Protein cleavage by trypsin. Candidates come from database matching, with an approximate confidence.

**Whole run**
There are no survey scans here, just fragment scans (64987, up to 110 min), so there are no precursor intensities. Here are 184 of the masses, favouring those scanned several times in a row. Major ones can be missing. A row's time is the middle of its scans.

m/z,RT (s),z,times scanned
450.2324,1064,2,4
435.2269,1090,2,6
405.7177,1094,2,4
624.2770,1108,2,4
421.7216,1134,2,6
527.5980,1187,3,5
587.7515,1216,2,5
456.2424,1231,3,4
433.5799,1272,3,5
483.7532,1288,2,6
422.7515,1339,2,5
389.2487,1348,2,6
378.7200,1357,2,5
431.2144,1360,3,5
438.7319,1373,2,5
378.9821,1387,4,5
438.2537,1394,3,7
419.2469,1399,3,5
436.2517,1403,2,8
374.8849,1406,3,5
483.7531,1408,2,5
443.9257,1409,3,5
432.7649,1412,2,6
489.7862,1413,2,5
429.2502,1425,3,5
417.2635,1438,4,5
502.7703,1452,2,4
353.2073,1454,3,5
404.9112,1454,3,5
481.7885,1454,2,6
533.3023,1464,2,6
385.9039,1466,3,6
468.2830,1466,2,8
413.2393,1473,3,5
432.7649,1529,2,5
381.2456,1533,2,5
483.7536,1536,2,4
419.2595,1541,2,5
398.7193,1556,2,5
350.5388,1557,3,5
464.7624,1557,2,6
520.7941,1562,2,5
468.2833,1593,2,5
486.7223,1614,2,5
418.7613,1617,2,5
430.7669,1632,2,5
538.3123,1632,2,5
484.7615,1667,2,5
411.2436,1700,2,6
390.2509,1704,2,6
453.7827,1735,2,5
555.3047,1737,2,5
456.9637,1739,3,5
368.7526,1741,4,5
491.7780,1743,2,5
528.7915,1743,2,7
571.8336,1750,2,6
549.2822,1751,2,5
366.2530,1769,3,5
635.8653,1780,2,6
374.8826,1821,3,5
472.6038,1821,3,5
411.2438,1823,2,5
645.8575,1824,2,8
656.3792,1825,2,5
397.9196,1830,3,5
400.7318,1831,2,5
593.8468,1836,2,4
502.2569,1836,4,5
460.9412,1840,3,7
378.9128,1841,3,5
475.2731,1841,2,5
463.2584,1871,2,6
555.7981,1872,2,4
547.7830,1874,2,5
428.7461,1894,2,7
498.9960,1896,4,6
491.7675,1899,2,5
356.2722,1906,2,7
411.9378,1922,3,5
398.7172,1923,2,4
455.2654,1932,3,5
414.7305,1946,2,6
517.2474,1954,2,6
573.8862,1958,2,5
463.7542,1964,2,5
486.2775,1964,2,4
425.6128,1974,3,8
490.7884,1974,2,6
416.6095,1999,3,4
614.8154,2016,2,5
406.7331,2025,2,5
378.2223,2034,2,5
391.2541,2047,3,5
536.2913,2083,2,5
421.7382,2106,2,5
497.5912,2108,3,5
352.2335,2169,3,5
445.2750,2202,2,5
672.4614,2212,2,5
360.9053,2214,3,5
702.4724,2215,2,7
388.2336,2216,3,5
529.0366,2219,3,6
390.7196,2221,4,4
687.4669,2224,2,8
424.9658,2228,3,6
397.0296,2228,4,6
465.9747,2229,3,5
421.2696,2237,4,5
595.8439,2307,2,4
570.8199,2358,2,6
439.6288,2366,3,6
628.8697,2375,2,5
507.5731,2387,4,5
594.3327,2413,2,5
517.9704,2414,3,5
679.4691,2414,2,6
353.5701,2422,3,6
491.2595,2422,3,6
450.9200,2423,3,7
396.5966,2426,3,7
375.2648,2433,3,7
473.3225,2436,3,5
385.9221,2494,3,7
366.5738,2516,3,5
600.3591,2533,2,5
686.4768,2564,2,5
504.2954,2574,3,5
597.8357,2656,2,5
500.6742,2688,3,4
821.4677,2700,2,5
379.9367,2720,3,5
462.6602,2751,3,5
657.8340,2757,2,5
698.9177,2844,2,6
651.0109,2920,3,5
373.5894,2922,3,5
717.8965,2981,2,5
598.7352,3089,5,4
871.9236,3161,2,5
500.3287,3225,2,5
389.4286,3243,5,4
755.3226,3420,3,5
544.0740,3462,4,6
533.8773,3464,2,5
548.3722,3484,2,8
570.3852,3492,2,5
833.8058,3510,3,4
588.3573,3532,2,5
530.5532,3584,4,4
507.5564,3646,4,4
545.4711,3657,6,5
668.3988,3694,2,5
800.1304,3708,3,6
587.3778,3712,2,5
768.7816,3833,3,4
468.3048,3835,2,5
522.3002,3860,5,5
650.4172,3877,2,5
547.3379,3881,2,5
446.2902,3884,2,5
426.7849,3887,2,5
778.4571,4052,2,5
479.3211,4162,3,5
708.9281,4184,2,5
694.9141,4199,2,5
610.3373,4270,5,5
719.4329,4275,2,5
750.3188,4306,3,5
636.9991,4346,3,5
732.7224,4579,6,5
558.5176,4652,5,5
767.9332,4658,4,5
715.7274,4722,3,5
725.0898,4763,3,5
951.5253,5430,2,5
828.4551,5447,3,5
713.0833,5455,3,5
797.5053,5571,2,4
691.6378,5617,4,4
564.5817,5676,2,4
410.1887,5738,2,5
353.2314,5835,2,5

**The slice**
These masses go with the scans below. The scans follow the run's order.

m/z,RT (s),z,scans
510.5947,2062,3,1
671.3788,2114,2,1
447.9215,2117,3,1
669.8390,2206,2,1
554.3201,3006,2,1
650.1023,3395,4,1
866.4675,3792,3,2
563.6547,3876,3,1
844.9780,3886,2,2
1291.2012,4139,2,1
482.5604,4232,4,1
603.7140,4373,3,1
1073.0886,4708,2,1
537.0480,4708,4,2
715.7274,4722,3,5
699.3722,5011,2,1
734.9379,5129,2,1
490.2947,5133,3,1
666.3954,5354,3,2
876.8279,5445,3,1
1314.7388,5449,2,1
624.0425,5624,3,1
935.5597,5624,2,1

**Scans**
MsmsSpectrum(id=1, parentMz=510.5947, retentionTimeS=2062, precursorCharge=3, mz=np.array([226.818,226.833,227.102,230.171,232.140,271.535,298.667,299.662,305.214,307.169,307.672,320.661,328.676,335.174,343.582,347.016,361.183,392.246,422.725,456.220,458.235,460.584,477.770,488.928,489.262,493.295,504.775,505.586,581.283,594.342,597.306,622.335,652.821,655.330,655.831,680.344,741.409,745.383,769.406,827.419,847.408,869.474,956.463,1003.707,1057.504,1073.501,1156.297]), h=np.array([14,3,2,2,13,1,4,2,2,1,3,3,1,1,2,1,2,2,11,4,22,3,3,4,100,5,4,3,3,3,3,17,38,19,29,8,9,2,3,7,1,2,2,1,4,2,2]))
Top candidate: [TMTpro]-STEFM[Oxidation]RPEGR, probability 99%
Fragment matches:
mz,ion
232.140,y2
298.667,y5-H2O^2
305.214,whole tag
307.672,y5^2
361.183,y3
392.246,b1
458.235,y4
489.262,parent-CH4SO^3
493.295,b2
594.342,a3
597.306,y5-NH3
622.335,b3
741.409,a4
769.406,b4

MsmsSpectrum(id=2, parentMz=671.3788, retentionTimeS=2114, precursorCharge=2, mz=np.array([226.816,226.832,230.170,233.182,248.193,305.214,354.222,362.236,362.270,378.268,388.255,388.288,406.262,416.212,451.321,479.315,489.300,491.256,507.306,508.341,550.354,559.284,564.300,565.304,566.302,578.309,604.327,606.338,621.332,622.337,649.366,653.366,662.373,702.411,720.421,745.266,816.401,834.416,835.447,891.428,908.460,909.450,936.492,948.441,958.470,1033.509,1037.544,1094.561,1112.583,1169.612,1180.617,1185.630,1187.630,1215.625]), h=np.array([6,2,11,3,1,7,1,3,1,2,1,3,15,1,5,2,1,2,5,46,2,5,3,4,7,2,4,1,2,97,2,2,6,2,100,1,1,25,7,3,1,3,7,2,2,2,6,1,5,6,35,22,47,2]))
Top candidate: [TMTpro]-TTDPDGK[TMTpro], probability 99%
Fragment matches:
mz,ion
305.214,whole tag
378.268,a1
406.262,b1
451.321,y1
479.315,a2
489.300,b2-H2O
507.306,b2
508.341,y2
604.327,b3-H2O
606.338,y3-NH3
622.337,b3
662.373,parent-H2O^2
702.411,y4-H2O
720.421,y4
816.401,b5-H2O
834.416,b5
835.447,y5
936.492,y6

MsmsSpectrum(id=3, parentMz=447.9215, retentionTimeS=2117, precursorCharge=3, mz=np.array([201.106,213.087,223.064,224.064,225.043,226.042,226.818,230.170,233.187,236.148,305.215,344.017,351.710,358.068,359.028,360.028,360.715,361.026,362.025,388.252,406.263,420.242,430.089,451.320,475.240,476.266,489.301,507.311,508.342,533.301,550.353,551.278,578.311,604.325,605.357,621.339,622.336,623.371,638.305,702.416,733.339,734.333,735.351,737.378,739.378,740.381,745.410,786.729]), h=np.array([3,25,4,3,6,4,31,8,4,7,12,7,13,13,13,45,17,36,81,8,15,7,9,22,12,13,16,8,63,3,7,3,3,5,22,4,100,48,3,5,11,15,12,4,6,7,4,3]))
Same neutral mass as scan 2, in a different charge state and at about the same time. Shared peaks include that scan's b1, b2, b3, y1 and y2.
Top candidate: [TMTpro]-TTDPDGK[TMTpro], probability 99%
Fragment matches:
mz,ion
213.087,internal DP
305.215,whole tag
351.710,y4-H2O^2
360.715,y4^2
406.263,b1
451.320,y1
489.301,b2-H2O
507.311,b2
508.342,y2
604.325,b3-H2O
605.357,y3-H2O
622.336,b3
623.371,y3
702.416,y4-H2O

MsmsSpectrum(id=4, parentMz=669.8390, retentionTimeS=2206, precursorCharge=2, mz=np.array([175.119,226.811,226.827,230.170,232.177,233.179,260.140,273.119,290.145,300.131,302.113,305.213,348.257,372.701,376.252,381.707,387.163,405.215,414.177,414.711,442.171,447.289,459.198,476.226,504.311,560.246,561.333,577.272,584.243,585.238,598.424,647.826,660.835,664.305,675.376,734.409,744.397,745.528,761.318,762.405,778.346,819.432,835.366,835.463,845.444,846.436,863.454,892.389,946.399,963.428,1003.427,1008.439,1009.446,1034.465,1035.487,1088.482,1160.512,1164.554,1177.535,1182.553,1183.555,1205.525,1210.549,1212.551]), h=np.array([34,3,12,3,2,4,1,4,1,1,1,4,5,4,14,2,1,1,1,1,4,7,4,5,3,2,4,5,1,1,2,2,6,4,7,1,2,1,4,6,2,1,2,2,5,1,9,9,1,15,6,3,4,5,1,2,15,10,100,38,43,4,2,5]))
Top candidate: [TMTpro]-AAGGNSTWDR, probability 99%
Fragment matches:
mz,ion
175.119,y1
273.119,y2-NH3
290.145,y2
300.131,internal AGGN
305.213,whole tag
348.257,a1
376.252,b1
447.289,b2
459.198,y3-NH3
476.226,y3
504.311,b3
560.246,y4-NH3
561.333,b4
577.272,y4
660.835,parent-H2O^2
664.305,y5
675.376,b5
734.409,a6
744.397,b6-H2O
761.318,y6-NH3
762.405,b6
778.346,y6
835.366,y7
835.463,a7
845.444,b7-H2O
846.436,b7-NH3
863.454,b7
892.389,y8
946.399,y9-NH3
963.428,y9
1164.554,b9

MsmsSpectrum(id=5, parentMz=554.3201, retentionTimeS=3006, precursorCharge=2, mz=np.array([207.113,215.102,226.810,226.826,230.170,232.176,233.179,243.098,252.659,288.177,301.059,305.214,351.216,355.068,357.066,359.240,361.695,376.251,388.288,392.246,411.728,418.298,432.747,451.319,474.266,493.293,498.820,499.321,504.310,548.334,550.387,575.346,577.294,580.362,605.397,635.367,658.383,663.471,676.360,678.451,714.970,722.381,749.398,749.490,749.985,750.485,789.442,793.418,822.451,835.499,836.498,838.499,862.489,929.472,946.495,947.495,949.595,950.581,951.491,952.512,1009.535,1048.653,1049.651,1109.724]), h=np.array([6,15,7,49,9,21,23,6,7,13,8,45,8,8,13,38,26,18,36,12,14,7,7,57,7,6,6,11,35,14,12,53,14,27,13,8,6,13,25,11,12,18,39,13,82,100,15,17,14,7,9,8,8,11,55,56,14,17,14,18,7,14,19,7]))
Top candidate: [TMTpro]-LSEDLAR, probability 45%; else [TMTpro]-ISEDLAR, probability 45%
Fragment matches (top candidate):
mz,ion
305.214,whole tag
359.240,y3
418.298,b1
474.266,y4
749.398,b4
862.489,b5

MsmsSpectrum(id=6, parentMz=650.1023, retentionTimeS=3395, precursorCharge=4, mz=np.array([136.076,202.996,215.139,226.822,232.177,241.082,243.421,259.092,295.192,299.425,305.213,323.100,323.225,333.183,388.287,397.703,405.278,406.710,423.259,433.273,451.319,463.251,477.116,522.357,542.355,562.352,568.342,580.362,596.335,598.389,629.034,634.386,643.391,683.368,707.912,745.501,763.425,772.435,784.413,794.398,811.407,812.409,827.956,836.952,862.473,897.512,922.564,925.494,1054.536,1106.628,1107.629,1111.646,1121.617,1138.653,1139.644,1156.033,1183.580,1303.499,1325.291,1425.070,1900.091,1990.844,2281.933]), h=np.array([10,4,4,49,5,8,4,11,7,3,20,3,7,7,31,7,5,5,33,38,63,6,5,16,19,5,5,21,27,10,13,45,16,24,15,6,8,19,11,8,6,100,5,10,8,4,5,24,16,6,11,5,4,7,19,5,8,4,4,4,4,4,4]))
Top candidate: [TMTpro]-QYSELEEEW[Oxidation]K[TMTpro]AEK[TMTpro], probability 90%
Fragment matches:
mz,ion
136.076,immonium Y
241.082,internal EE-H2O
259.092,internal EE
305.213,whole tag
405.278,a1
433.273,b1
451.319,y1
542.355,y4^2
562.352,y2-H2O
568.342,a2
580.362,y2
596.335,b2
643.391,y5^2
683.368,b3
707.912,y6^2
763.425,y7-H2O^2
772.435,y7^2
784.413,a4
794.398,b4-H2O
812.409,b4
827.956,y8-H2O^2
836.952,y8^2
925.494,b5
1054.536,b6
1183.580,b7

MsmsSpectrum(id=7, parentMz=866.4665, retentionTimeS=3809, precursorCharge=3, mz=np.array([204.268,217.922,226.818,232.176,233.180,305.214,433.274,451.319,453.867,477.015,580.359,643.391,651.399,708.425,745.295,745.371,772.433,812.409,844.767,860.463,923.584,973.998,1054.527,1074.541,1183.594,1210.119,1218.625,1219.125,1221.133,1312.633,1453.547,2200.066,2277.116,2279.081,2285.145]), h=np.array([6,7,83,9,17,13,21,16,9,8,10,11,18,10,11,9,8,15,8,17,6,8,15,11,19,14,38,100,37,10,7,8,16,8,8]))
The same neutral mass as scan 6, at another charge, but 7 min later. Shared peaks include scan 6's b1, b4, b6, b7, y1, y2, y5^2 and y7^2.
Top candidate: [TMTpro]-QYSELEEEW[Oxidation]K[TMTpro]AEK[TMTpro], probability 90%
Fragment matches:
mz,ion
305.214,whole tag
433.274,b1
451.319,y1
580.359,y2
643.391,y5^2
651.399,y3
772.433,y7^2
812.409,b4
860.463,parent-H2O^3
973.998,b10^2
1054.527,b6
1074.541,y12-NH3^2
1183.594,b7
1312.633,b8

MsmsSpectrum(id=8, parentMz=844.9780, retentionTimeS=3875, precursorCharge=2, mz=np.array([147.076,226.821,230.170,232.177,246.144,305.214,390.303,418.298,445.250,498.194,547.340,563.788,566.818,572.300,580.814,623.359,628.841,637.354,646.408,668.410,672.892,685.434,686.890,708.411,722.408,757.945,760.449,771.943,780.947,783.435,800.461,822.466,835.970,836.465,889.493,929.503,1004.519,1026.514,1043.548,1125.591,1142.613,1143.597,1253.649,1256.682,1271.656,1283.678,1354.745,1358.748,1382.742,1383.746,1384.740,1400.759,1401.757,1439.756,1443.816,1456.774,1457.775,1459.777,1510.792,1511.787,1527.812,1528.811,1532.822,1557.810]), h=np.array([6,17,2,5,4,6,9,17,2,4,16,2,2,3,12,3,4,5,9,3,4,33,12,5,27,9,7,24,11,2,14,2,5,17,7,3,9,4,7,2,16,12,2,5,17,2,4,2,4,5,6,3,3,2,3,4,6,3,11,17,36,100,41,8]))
Top candidate: [TMTpro]-LEVNEDRIVAVQ, probability 99%
Fragment matches:
mz,ion
147.076,y1
246.144,y2
305.214,whole tag
390.303,a1
418.298,b1
547.340,b2
572.300,b7-NH3^2
580.814,b7^2
628.841,b8-NH3^2
637.354,b8^2
646.408,b3
668.410,y6-NH3
685.434,y6
686.890,b9^2
722.408,b10^2
760.449,b4
771.943,b11^2
783.435,y7-NH3
800.461,y7
835.970,parent-H2O^2
836.465,parent-NH3^2
889.493,b5
929.503,y8
1004.519,b6
1026.514,y9-NH3
1043.548,y9
1125.591,y10-NH3
1142.613,y10
1143.597,b7-NH3
1253.649,y11-H2O
1256.682,b8-NH3
1271.656,y11
1443.816,b10

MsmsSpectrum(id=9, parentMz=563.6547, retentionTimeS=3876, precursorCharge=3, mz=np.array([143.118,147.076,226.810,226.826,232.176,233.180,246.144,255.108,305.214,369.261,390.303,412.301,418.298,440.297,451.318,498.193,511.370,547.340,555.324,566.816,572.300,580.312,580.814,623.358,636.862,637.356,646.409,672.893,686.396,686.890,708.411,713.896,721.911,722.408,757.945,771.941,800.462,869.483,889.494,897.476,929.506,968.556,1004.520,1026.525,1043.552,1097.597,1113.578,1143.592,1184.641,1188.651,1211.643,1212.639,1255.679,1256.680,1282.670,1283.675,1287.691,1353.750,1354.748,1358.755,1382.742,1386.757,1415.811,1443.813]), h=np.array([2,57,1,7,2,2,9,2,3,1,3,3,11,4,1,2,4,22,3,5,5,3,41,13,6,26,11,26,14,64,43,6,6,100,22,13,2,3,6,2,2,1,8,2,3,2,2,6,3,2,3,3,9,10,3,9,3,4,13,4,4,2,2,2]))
The same neutral mass as scan 8, in a different charge state and at about the same time. Recurring here: scan 8's b10, b10^2, b11^2, y1, y2, y7, y8 and y9.
Top candidate: [TMTpro]-LEVNEDRIVAVQ, probability 99%
Fragment matches:
mz,ion
147.076,y1
246.144,y2
305.214,whole tag
369.261,internal RIV
390.303,a1
418.298,b1
440.297,internal RIVA
547.340,b2
572.300,b7-NH3^2
580.814,b7^2
637.356,b8^2
646.409,b3
686.890,b9^2
713.896,b10-NH3^2
722.408,b10^2
771.941,b11^2
800.462,y7
889.494,b5
929.506,y8
1004.520,b6
1026.525,y9-NH3
1043.552,y9
1143.592,b7-NH3
1256.680,b8-NH3
1415.811,a10
1443.813,b10

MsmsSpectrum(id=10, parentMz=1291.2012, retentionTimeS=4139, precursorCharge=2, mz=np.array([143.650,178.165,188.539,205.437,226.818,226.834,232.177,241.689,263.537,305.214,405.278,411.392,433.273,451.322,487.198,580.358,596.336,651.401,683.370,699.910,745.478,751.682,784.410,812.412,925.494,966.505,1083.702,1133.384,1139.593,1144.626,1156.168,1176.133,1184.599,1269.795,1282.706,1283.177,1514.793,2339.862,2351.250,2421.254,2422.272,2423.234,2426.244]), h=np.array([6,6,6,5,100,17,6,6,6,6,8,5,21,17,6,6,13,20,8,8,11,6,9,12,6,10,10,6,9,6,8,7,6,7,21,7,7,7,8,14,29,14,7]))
Against scan 7, the neutral mass is about 15.99 Da lighter. Recurring here: that scan's b1, b4, y1, y2 and y3.
Top candidate: [TMTpro]-QYSELEEEWK[TMTpro]AEK[TMTpro], probability 99%
Fragment matches:
mz,ion
305.214,whole tag
405.278,a1
433.273,b1
451.322,y1
580.358,y2
596.336,b2
651.401,y3
683.370,b3
699.910,y6^2
812.412,b4
925.494,b5
1083.702,y4
1269.795,y5
1282.706,parent-NH3^2

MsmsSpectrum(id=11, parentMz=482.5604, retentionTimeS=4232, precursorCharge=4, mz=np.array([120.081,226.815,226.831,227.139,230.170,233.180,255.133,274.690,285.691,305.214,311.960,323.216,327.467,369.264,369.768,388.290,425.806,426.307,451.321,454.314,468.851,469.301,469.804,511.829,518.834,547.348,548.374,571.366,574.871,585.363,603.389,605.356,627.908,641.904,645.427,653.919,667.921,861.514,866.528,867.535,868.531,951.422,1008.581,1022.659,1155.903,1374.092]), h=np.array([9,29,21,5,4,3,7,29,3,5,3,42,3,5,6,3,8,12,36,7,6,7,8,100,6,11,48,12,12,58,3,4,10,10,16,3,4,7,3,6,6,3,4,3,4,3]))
Top candidate: [TMTpro]-K[TMTpro]GLDFIPPK[TMTpro], probability 99%
Fragment matches:
mz,ion
120.081,immonium F
274.690,y2^2
305.214,whole tag
323.216,y3^2
369.264,b1^2
451.321,y1
454.314,b3^2
511.829,b4^2
548.374,y2
585.363,b5^2
641.904,b6^2
645.427,y3
1022.659,b4

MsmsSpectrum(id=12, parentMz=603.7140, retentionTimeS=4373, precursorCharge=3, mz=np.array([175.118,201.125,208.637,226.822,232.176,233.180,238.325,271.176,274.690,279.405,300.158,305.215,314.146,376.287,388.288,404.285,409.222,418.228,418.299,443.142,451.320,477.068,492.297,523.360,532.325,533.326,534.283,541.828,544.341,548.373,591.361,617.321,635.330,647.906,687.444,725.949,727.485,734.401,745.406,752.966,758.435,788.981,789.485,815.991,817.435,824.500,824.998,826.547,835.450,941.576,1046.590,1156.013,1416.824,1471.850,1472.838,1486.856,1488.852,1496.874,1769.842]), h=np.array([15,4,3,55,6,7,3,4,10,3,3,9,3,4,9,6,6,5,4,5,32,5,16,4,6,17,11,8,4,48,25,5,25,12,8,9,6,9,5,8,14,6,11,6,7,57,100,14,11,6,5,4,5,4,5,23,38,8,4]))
Top candidate: [TMTpro]-MK[TMTpro]DVVIVGALR, probability 99%
Fragment matches:
mz,ion
175.118,y1
208.637,y4^2
271.176,y2-NH3
305.215,whole tag
492.297,b3^2
541.828,b4^2
591.361,b5^2
647.906,b6^2
687.444,y10^2
725.949,b8^2
727.485,y7
826.547,y8
941.576,y9

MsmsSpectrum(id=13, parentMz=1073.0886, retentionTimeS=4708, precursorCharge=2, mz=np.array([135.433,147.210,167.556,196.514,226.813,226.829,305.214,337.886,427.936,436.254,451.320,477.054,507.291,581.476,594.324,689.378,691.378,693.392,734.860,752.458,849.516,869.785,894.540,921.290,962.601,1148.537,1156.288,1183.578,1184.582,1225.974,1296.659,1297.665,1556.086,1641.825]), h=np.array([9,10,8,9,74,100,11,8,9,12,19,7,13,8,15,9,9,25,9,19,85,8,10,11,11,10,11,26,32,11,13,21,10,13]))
Top candidate: [TMTpro]-MASVSSGMQLPPGFK[TMTpro], probability 99%
Fragment matches:
mz,ion
305.214,whole tag
436.254,b1
451.320,y1
507.291,b2
594.324,b3
693.392,b4
752.458,y4
849.516,y5
962.601,y6
1183.578,b9
1184.582,b9 13C
1296.659,b10
1297.665,b10 13C

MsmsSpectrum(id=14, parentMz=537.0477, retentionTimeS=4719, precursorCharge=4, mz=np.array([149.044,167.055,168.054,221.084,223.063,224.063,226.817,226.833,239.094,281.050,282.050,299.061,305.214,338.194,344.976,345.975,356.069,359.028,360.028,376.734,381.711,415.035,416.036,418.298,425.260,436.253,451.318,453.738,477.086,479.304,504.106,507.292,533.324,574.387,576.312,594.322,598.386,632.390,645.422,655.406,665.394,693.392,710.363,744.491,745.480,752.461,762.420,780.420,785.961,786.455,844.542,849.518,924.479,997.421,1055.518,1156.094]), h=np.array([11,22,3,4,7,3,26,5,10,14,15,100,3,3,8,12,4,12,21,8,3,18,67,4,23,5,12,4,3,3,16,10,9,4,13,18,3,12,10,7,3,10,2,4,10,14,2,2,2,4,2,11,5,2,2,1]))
Same neutral mass as scan 13, in a different charge state and at about the same time. The peaks in common include scan 13's b1, b2, b3, b4, y1, y4 and y5.
Top candidate: [TMTpro]-MASVSSGMQLPPGFK[TMTpro], probability 99%
Fragment matches:
mz,ion
305.214,whole tag
376.734,y4^2
425.260,y5^2
436.253,b1
451.318,y1
507.292,b2
576.312,b3-H2O
594.322,b3
598.386,y2
655.406,y3
665.394,a4
693.392,b4
752.461,y4
780.420,b5
849.518,y5
924.479,b7
1055.518,b8

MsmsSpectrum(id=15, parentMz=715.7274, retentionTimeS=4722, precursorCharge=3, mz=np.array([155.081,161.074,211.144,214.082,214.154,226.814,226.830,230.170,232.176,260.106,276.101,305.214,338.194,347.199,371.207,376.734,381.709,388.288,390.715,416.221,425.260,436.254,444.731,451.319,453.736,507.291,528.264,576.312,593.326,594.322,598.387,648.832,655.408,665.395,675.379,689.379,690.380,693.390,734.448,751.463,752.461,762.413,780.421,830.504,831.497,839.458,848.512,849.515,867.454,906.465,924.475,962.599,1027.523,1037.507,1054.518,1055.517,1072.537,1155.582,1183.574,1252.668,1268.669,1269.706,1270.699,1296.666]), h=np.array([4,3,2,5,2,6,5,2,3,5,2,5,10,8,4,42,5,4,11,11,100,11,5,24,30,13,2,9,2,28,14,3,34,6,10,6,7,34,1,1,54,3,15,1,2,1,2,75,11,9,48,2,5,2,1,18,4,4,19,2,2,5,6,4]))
The same neutral mass as scan 14, at another charge and at about the same time. The peaks in common include that scan's b8, y1, y2, y3, y4, y4^2, y5 and y5^2.
Top candidate: [TMTpro]-MASVSSGMQLPPGFK[TMTpro], probability 99%
Fragment matches:
mz,ion
155.081,internal PG
211.144,internal LP
260.106,internal MQ
276.101,internal SGM
305.214,whole tag
376.734,y4^2
425.260,y5^2
436.254,b1
451.319,y1
507.291,b2
576.312,b3-H2O
594.322,b3
598.387,y2
655.408,y3
665.395,a4
675.379,b4-H2O
693.390,b4
734.448,y4-H2O
752.461,y4
762.413,b5-H2O
780.421,b5
839.458,a6
849.515,y5
867.454,b6
906.465,b7-H2O
924.475,b7
962.599,y6
1027.523,a8
1037.507,b8-H2O
1055.517,b8
1155.582,a9
1183.574,b9
1268.669,a10
1296.666,b10

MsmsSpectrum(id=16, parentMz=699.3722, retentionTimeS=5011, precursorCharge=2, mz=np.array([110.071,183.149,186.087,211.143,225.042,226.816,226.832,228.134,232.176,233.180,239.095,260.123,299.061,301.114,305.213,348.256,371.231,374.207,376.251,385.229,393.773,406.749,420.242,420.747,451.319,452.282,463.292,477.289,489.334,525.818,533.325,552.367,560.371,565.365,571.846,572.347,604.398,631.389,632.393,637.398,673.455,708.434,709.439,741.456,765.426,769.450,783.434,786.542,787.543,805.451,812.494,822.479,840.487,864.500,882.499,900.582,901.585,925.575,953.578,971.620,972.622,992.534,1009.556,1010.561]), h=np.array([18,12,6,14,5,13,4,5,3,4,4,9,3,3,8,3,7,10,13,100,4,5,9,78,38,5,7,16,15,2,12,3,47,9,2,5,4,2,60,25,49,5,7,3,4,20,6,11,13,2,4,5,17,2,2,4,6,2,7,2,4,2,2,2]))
Top candidate: [TMTpro]-FIW[Dioxidation]VQQPGS, probability 40%; else something unlisted, probability 60%
Fragment matches:
mz,ion
260.123,y3
305.213,whole tag
452.282,b1
565.365,b2
765.426,b3-H2O
783.434,b3
864.500,b4-H2O
882.499,b4
1010.561,b5

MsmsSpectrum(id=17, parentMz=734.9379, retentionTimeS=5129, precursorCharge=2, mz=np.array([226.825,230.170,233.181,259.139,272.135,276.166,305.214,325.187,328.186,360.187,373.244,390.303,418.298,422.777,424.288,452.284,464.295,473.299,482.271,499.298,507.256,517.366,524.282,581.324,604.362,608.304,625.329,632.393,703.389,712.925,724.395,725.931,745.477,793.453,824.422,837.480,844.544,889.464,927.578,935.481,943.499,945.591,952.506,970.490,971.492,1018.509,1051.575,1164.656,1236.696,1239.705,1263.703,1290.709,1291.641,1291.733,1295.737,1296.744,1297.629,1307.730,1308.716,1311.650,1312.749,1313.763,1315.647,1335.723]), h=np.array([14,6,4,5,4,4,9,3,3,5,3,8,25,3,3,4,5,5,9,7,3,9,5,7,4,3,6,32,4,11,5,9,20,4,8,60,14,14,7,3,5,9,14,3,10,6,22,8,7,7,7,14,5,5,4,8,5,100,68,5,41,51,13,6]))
Top candidate: [TMTpro]-LVDIVTFTTR, probability 99%
Fragment matches:
mz,ion
259.139,y2-NH3
276.166,y2
305.214,whole tag
328.186,internal VDI
360.187,y3-NH3
390.303,a1
418.298,b1
507.256,y4-NH3
517.366,b2
524.282,y4
608.304,y5-NH3
625.329,y5
632.393,b3
724.395,y6
725.931,parent-H2O^2
745.477,b4
837.480,y7
844.544,b5
927.578,b6-H2O
935.481,y8-NH3
945.591,b6
952.506,y8
1051.575,y9
Likely interfering peptide: [TMTpro]-FEWGFPLNR, charge 2, m/z 735.40; its peaks: y4 499.298, b2 581.324, y6 703.389, b4 824.422, y7 889.464, b5 971.492, y8 1018.509

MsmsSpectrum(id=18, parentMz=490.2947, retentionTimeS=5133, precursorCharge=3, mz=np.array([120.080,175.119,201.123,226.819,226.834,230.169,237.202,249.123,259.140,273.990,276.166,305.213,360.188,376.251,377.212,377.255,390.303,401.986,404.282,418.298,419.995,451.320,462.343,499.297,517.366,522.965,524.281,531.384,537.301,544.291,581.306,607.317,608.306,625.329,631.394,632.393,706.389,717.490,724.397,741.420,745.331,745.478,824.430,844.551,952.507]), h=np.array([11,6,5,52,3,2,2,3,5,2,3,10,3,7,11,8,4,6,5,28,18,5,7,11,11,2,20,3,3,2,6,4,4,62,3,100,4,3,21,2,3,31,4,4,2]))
The same neutral mass as scan 17, at another charge and at about the same time. The peaks in common include scan 17's b3, b4, b5, y2, y4, y5, y6 and y8.
Top candidate: [TMTpro]-LVDIVTFTTR, probability 99%
Fragment matches:
mz,ion
120.080,immonium F
175.119,y1
201.123,internal VT
249.123,internal TF
259.140,y2-NH3
276.166,y2
305.213,whole tag
360.188,y3-NH3
377.212,y3
390.303,a1
418.298,b1
517.366,b2
524.281,y4
607.317,y5-H2O
608.306,y5-NH3
625.329,y5
632.393,b3
706.389,y6-H2O
724.397,y6
745.478,b4
844.551,b5
952.507,y8

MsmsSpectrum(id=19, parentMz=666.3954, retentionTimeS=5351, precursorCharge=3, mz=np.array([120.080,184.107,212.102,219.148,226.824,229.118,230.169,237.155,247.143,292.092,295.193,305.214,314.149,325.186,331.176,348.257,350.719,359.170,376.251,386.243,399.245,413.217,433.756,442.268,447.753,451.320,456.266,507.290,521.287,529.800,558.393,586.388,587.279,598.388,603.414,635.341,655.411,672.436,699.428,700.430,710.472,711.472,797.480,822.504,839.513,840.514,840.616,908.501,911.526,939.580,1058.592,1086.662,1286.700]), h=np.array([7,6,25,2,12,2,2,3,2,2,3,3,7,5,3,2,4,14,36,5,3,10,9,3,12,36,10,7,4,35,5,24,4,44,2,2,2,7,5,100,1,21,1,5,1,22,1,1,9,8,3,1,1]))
Top candidate: [TMTpro]-APLNPNFVELFK[TMTpro], probability 99%
Fragment matches:
mz,ion
120.080,immonium F
184.107,internal NP-CO
212.102,internal NP
219.148,internal FV-CO
229.118,internal VE
247.143,internal FV
305.214,whole tag
325.186,internal PLN
348.257,a1
359.170,internal PNF
376.251,b1
451.320,y1
558.393,a3
586.388,b3
587.279,internal PNFVE
598.388,y2
672.436,a4
700.430,b4
711.472,y3
797.480,b5
822.504,y4-H2O
840.514,y4
911.526,b6
939.580,y5
1058.592,b7
1286.700,b9

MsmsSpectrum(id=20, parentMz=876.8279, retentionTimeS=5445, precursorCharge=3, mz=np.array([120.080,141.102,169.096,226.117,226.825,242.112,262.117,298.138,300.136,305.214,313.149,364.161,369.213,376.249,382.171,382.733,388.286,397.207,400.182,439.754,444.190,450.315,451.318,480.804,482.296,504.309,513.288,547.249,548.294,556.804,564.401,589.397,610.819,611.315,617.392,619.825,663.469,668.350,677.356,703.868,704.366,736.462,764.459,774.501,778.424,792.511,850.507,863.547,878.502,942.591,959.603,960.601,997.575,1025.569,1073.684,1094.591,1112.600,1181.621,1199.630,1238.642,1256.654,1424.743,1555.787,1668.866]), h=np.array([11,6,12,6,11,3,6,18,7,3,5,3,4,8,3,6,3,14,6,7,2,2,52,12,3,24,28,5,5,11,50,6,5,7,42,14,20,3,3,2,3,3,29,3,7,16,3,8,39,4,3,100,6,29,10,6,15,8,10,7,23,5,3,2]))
Top candidate: [TMTpro]-AQIFNFSSGPAMLPAEVLK[TMTpro], probability 99%
Fragment matches:
mz,ion
120.080,immonium F
141.102,internal PA-CO
169.096,internal PA
226.117,internal GPA
242.112,internal SGP
262.117,internal FN
298.138,internal PAE
300.136,internal PAM
305.214,whole tag
313.149,internal SGPA
376.249,b1
397.207,internal PAEV
451.318,y1
480.804,y6^2
504.309,b2
564.401,y2
589.397,a3
617.392,b3
663.469,y3
736.462,a4
764.459,b4
774.501,y4-H2O
792.511,y4
850.507,a5
863.547,y5
878.502,b5
942.591,y6-H2O
960.601,y6
997.575,a6
1025.569,b6
1073.684,y7
1094.591,b7-H2O
1112.600,b7
1181.621,b8-H2O
1199.630,b8
1238.642,b9-H2O
1256.654,b9
1424.743,b11
1555.787,b12
1668.866,b13

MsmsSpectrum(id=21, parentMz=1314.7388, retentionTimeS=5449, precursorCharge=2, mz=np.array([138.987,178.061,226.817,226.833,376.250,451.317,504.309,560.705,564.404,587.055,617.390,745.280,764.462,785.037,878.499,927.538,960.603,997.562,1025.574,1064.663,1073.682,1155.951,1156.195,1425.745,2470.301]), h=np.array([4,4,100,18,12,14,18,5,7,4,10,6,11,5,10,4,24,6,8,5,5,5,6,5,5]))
The same neutral mass as scan 20, in a different charge state and at about the same time. The peaks in common include that scan's b3, b4, b5, b6, y1, y2, y6 and y7.
Top candidate: [TMTpro]-AQIFNFSSGPAMLPAEVLK[TMTpro], probability 99%
Fragment matches:
mz,ion
376.250,b1
451.317,y1
504.309,b2
564.404,y2
617.390,b3
764.462,b4
878.499,b5
960.603,y6
1025.574,b6
1073.682,y7

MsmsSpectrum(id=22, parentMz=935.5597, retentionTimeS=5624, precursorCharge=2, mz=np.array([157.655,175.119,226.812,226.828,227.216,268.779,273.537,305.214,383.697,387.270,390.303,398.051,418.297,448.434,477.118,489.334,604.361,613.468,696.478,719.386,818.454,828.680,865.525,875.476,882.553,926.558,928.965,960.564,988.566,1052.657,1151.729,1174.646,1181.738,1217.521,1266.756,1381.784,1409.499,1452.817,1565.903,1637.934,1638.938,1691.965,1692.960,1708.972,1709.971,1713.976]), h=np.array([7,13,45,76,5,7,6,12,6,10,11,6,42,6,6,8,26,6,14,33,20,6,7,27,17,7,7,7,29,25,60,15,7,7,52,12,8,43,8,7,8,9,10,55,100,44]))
Top candidate: [TMTpro]-LADDVGIWPLVVIR, probability 99%
Fragment matches:
mz,ion
175.119,y1
305.214,whole tag
387.270,y3
390.303,a1
418.297,b1
489.334,b2
604.361,b3
696.478,y6
719.386,b4
818.454,b5
865.525,y7-NH3
875.476,b6
882.553,y7
926.558,parent-H2O^2
960.564,a7
988.566,b7
1052.657,y9
1151.729,y10
1174.646,b8
1266.756,y11
1381.784,y12
1452.817,y13

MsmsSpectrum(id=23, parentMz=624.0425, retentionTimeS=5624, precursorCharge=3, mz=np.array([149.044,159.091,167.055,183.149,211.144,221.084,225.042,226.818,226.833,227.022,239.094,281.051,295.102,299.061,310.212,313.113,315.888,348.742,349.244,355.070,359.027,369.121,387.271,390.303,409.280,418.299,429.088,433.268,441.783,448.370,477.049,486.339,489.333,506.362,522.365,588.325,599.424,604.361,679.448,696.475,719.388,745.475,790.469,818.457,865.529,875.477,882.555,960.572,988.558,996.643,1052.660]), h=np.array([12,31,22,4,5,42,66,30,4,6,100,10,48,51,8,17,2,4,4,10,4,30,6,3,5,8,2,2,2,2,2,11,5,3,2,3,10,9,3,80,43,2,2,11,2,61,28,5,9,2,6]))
Same neutral mass as scan 22, at another charge and at about the same time. Shared peaks include that scan's b4, b5, b6, b7, y3, y6, y7 and y9.
Top candidate: [TMTpro]-LADDVGIWPLVVIR, probability 99%
Fragment matches:
mz,ion
159.091,immonium W
310.212,internal PLV
348.742,y6^2
387.271,y3
390.303,a1
409.280,internal PLVV
418.299,b1
433.268,y7-NH3^2
441.783,y7^2
486.339,y4
489.333,b2
522.365,internal PLVVI
599.424,y5
604.361,b3
679.448,y6-NH3
696.475,y6
719.388,b4
818.457,b5
865.529,y7-NH3
875.477,b6
882.555,y7
960.572,a7
988.558,b7
1052.660,y9

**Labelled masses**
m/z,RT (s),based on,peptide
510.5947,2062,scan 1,[TMTpro]-STEFM[Oxidation]RPEGR
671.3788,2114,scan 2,[TMTpro]-TTDPDGK[TMTpro]
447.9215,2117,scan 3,[TMTpro]-TTDPDGK[TMTpro]
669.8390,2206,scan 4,[TMTpro]-AAGGNSTWDR
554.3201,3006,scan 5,[TMTpro]-LSEDLAR (I or L uncertain)
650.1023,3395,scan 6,[TMTpro]-QYSELEEEW[Oxidation]K[TMTpro]AEK[TMTpro]
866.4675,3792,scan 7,[TMTpro]-QYSELEEEW[Oxidation]K[TMTpro]AEK[TMTpro]
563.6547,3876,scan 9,[TMTpro]-LEVNEDRIVAVQ
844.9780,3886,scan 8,[TMTpro]-LEVNEDRIVAVQ
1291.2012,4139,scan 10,[TMTpro]-QYSELEEEWK[TMTpro]AEK[TMTpro]
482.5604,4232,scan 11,[TMTpro]-K[TMTpro]GLDFIPPK[TMTpro]
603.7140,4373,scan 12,[TMTpro]-MK[TMTpro]DVVIVGALR
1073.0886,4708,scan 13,[TMTpro]-MASVSSGMQLPPGFK[TMTpro]
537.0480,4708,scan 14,[TMTpro]-MASVSSGMQLPPGFK[TMTpro]
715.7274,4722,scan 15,[TMTpro]-MASVSSGMQLPPGFK[TMTpro]
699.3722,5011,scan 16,[TMTpro]-FIW[Dioxidation]VQQPGS (only a guess)
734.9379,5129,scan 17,[TMTpro]-LVDIVTFTTR
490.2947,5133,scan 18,[TMTpro]-LVDIVTFTTR
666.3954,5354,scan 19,[TMTpro]-APLNPNFVELFK[TMTpro]
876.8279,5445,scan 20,[TMTpro]-AQIFNFSSGPAMLPAEVLK[TMTpro]
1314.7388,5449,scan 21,[TMTpro]-AQIFNFSSGPAMLPAEVLK[TMTpro]
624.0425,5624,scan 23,[TMTpro]-LADDVGIWPLVVIR
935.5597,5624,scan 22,[TMTpro]-LADDVGIWPLVVIR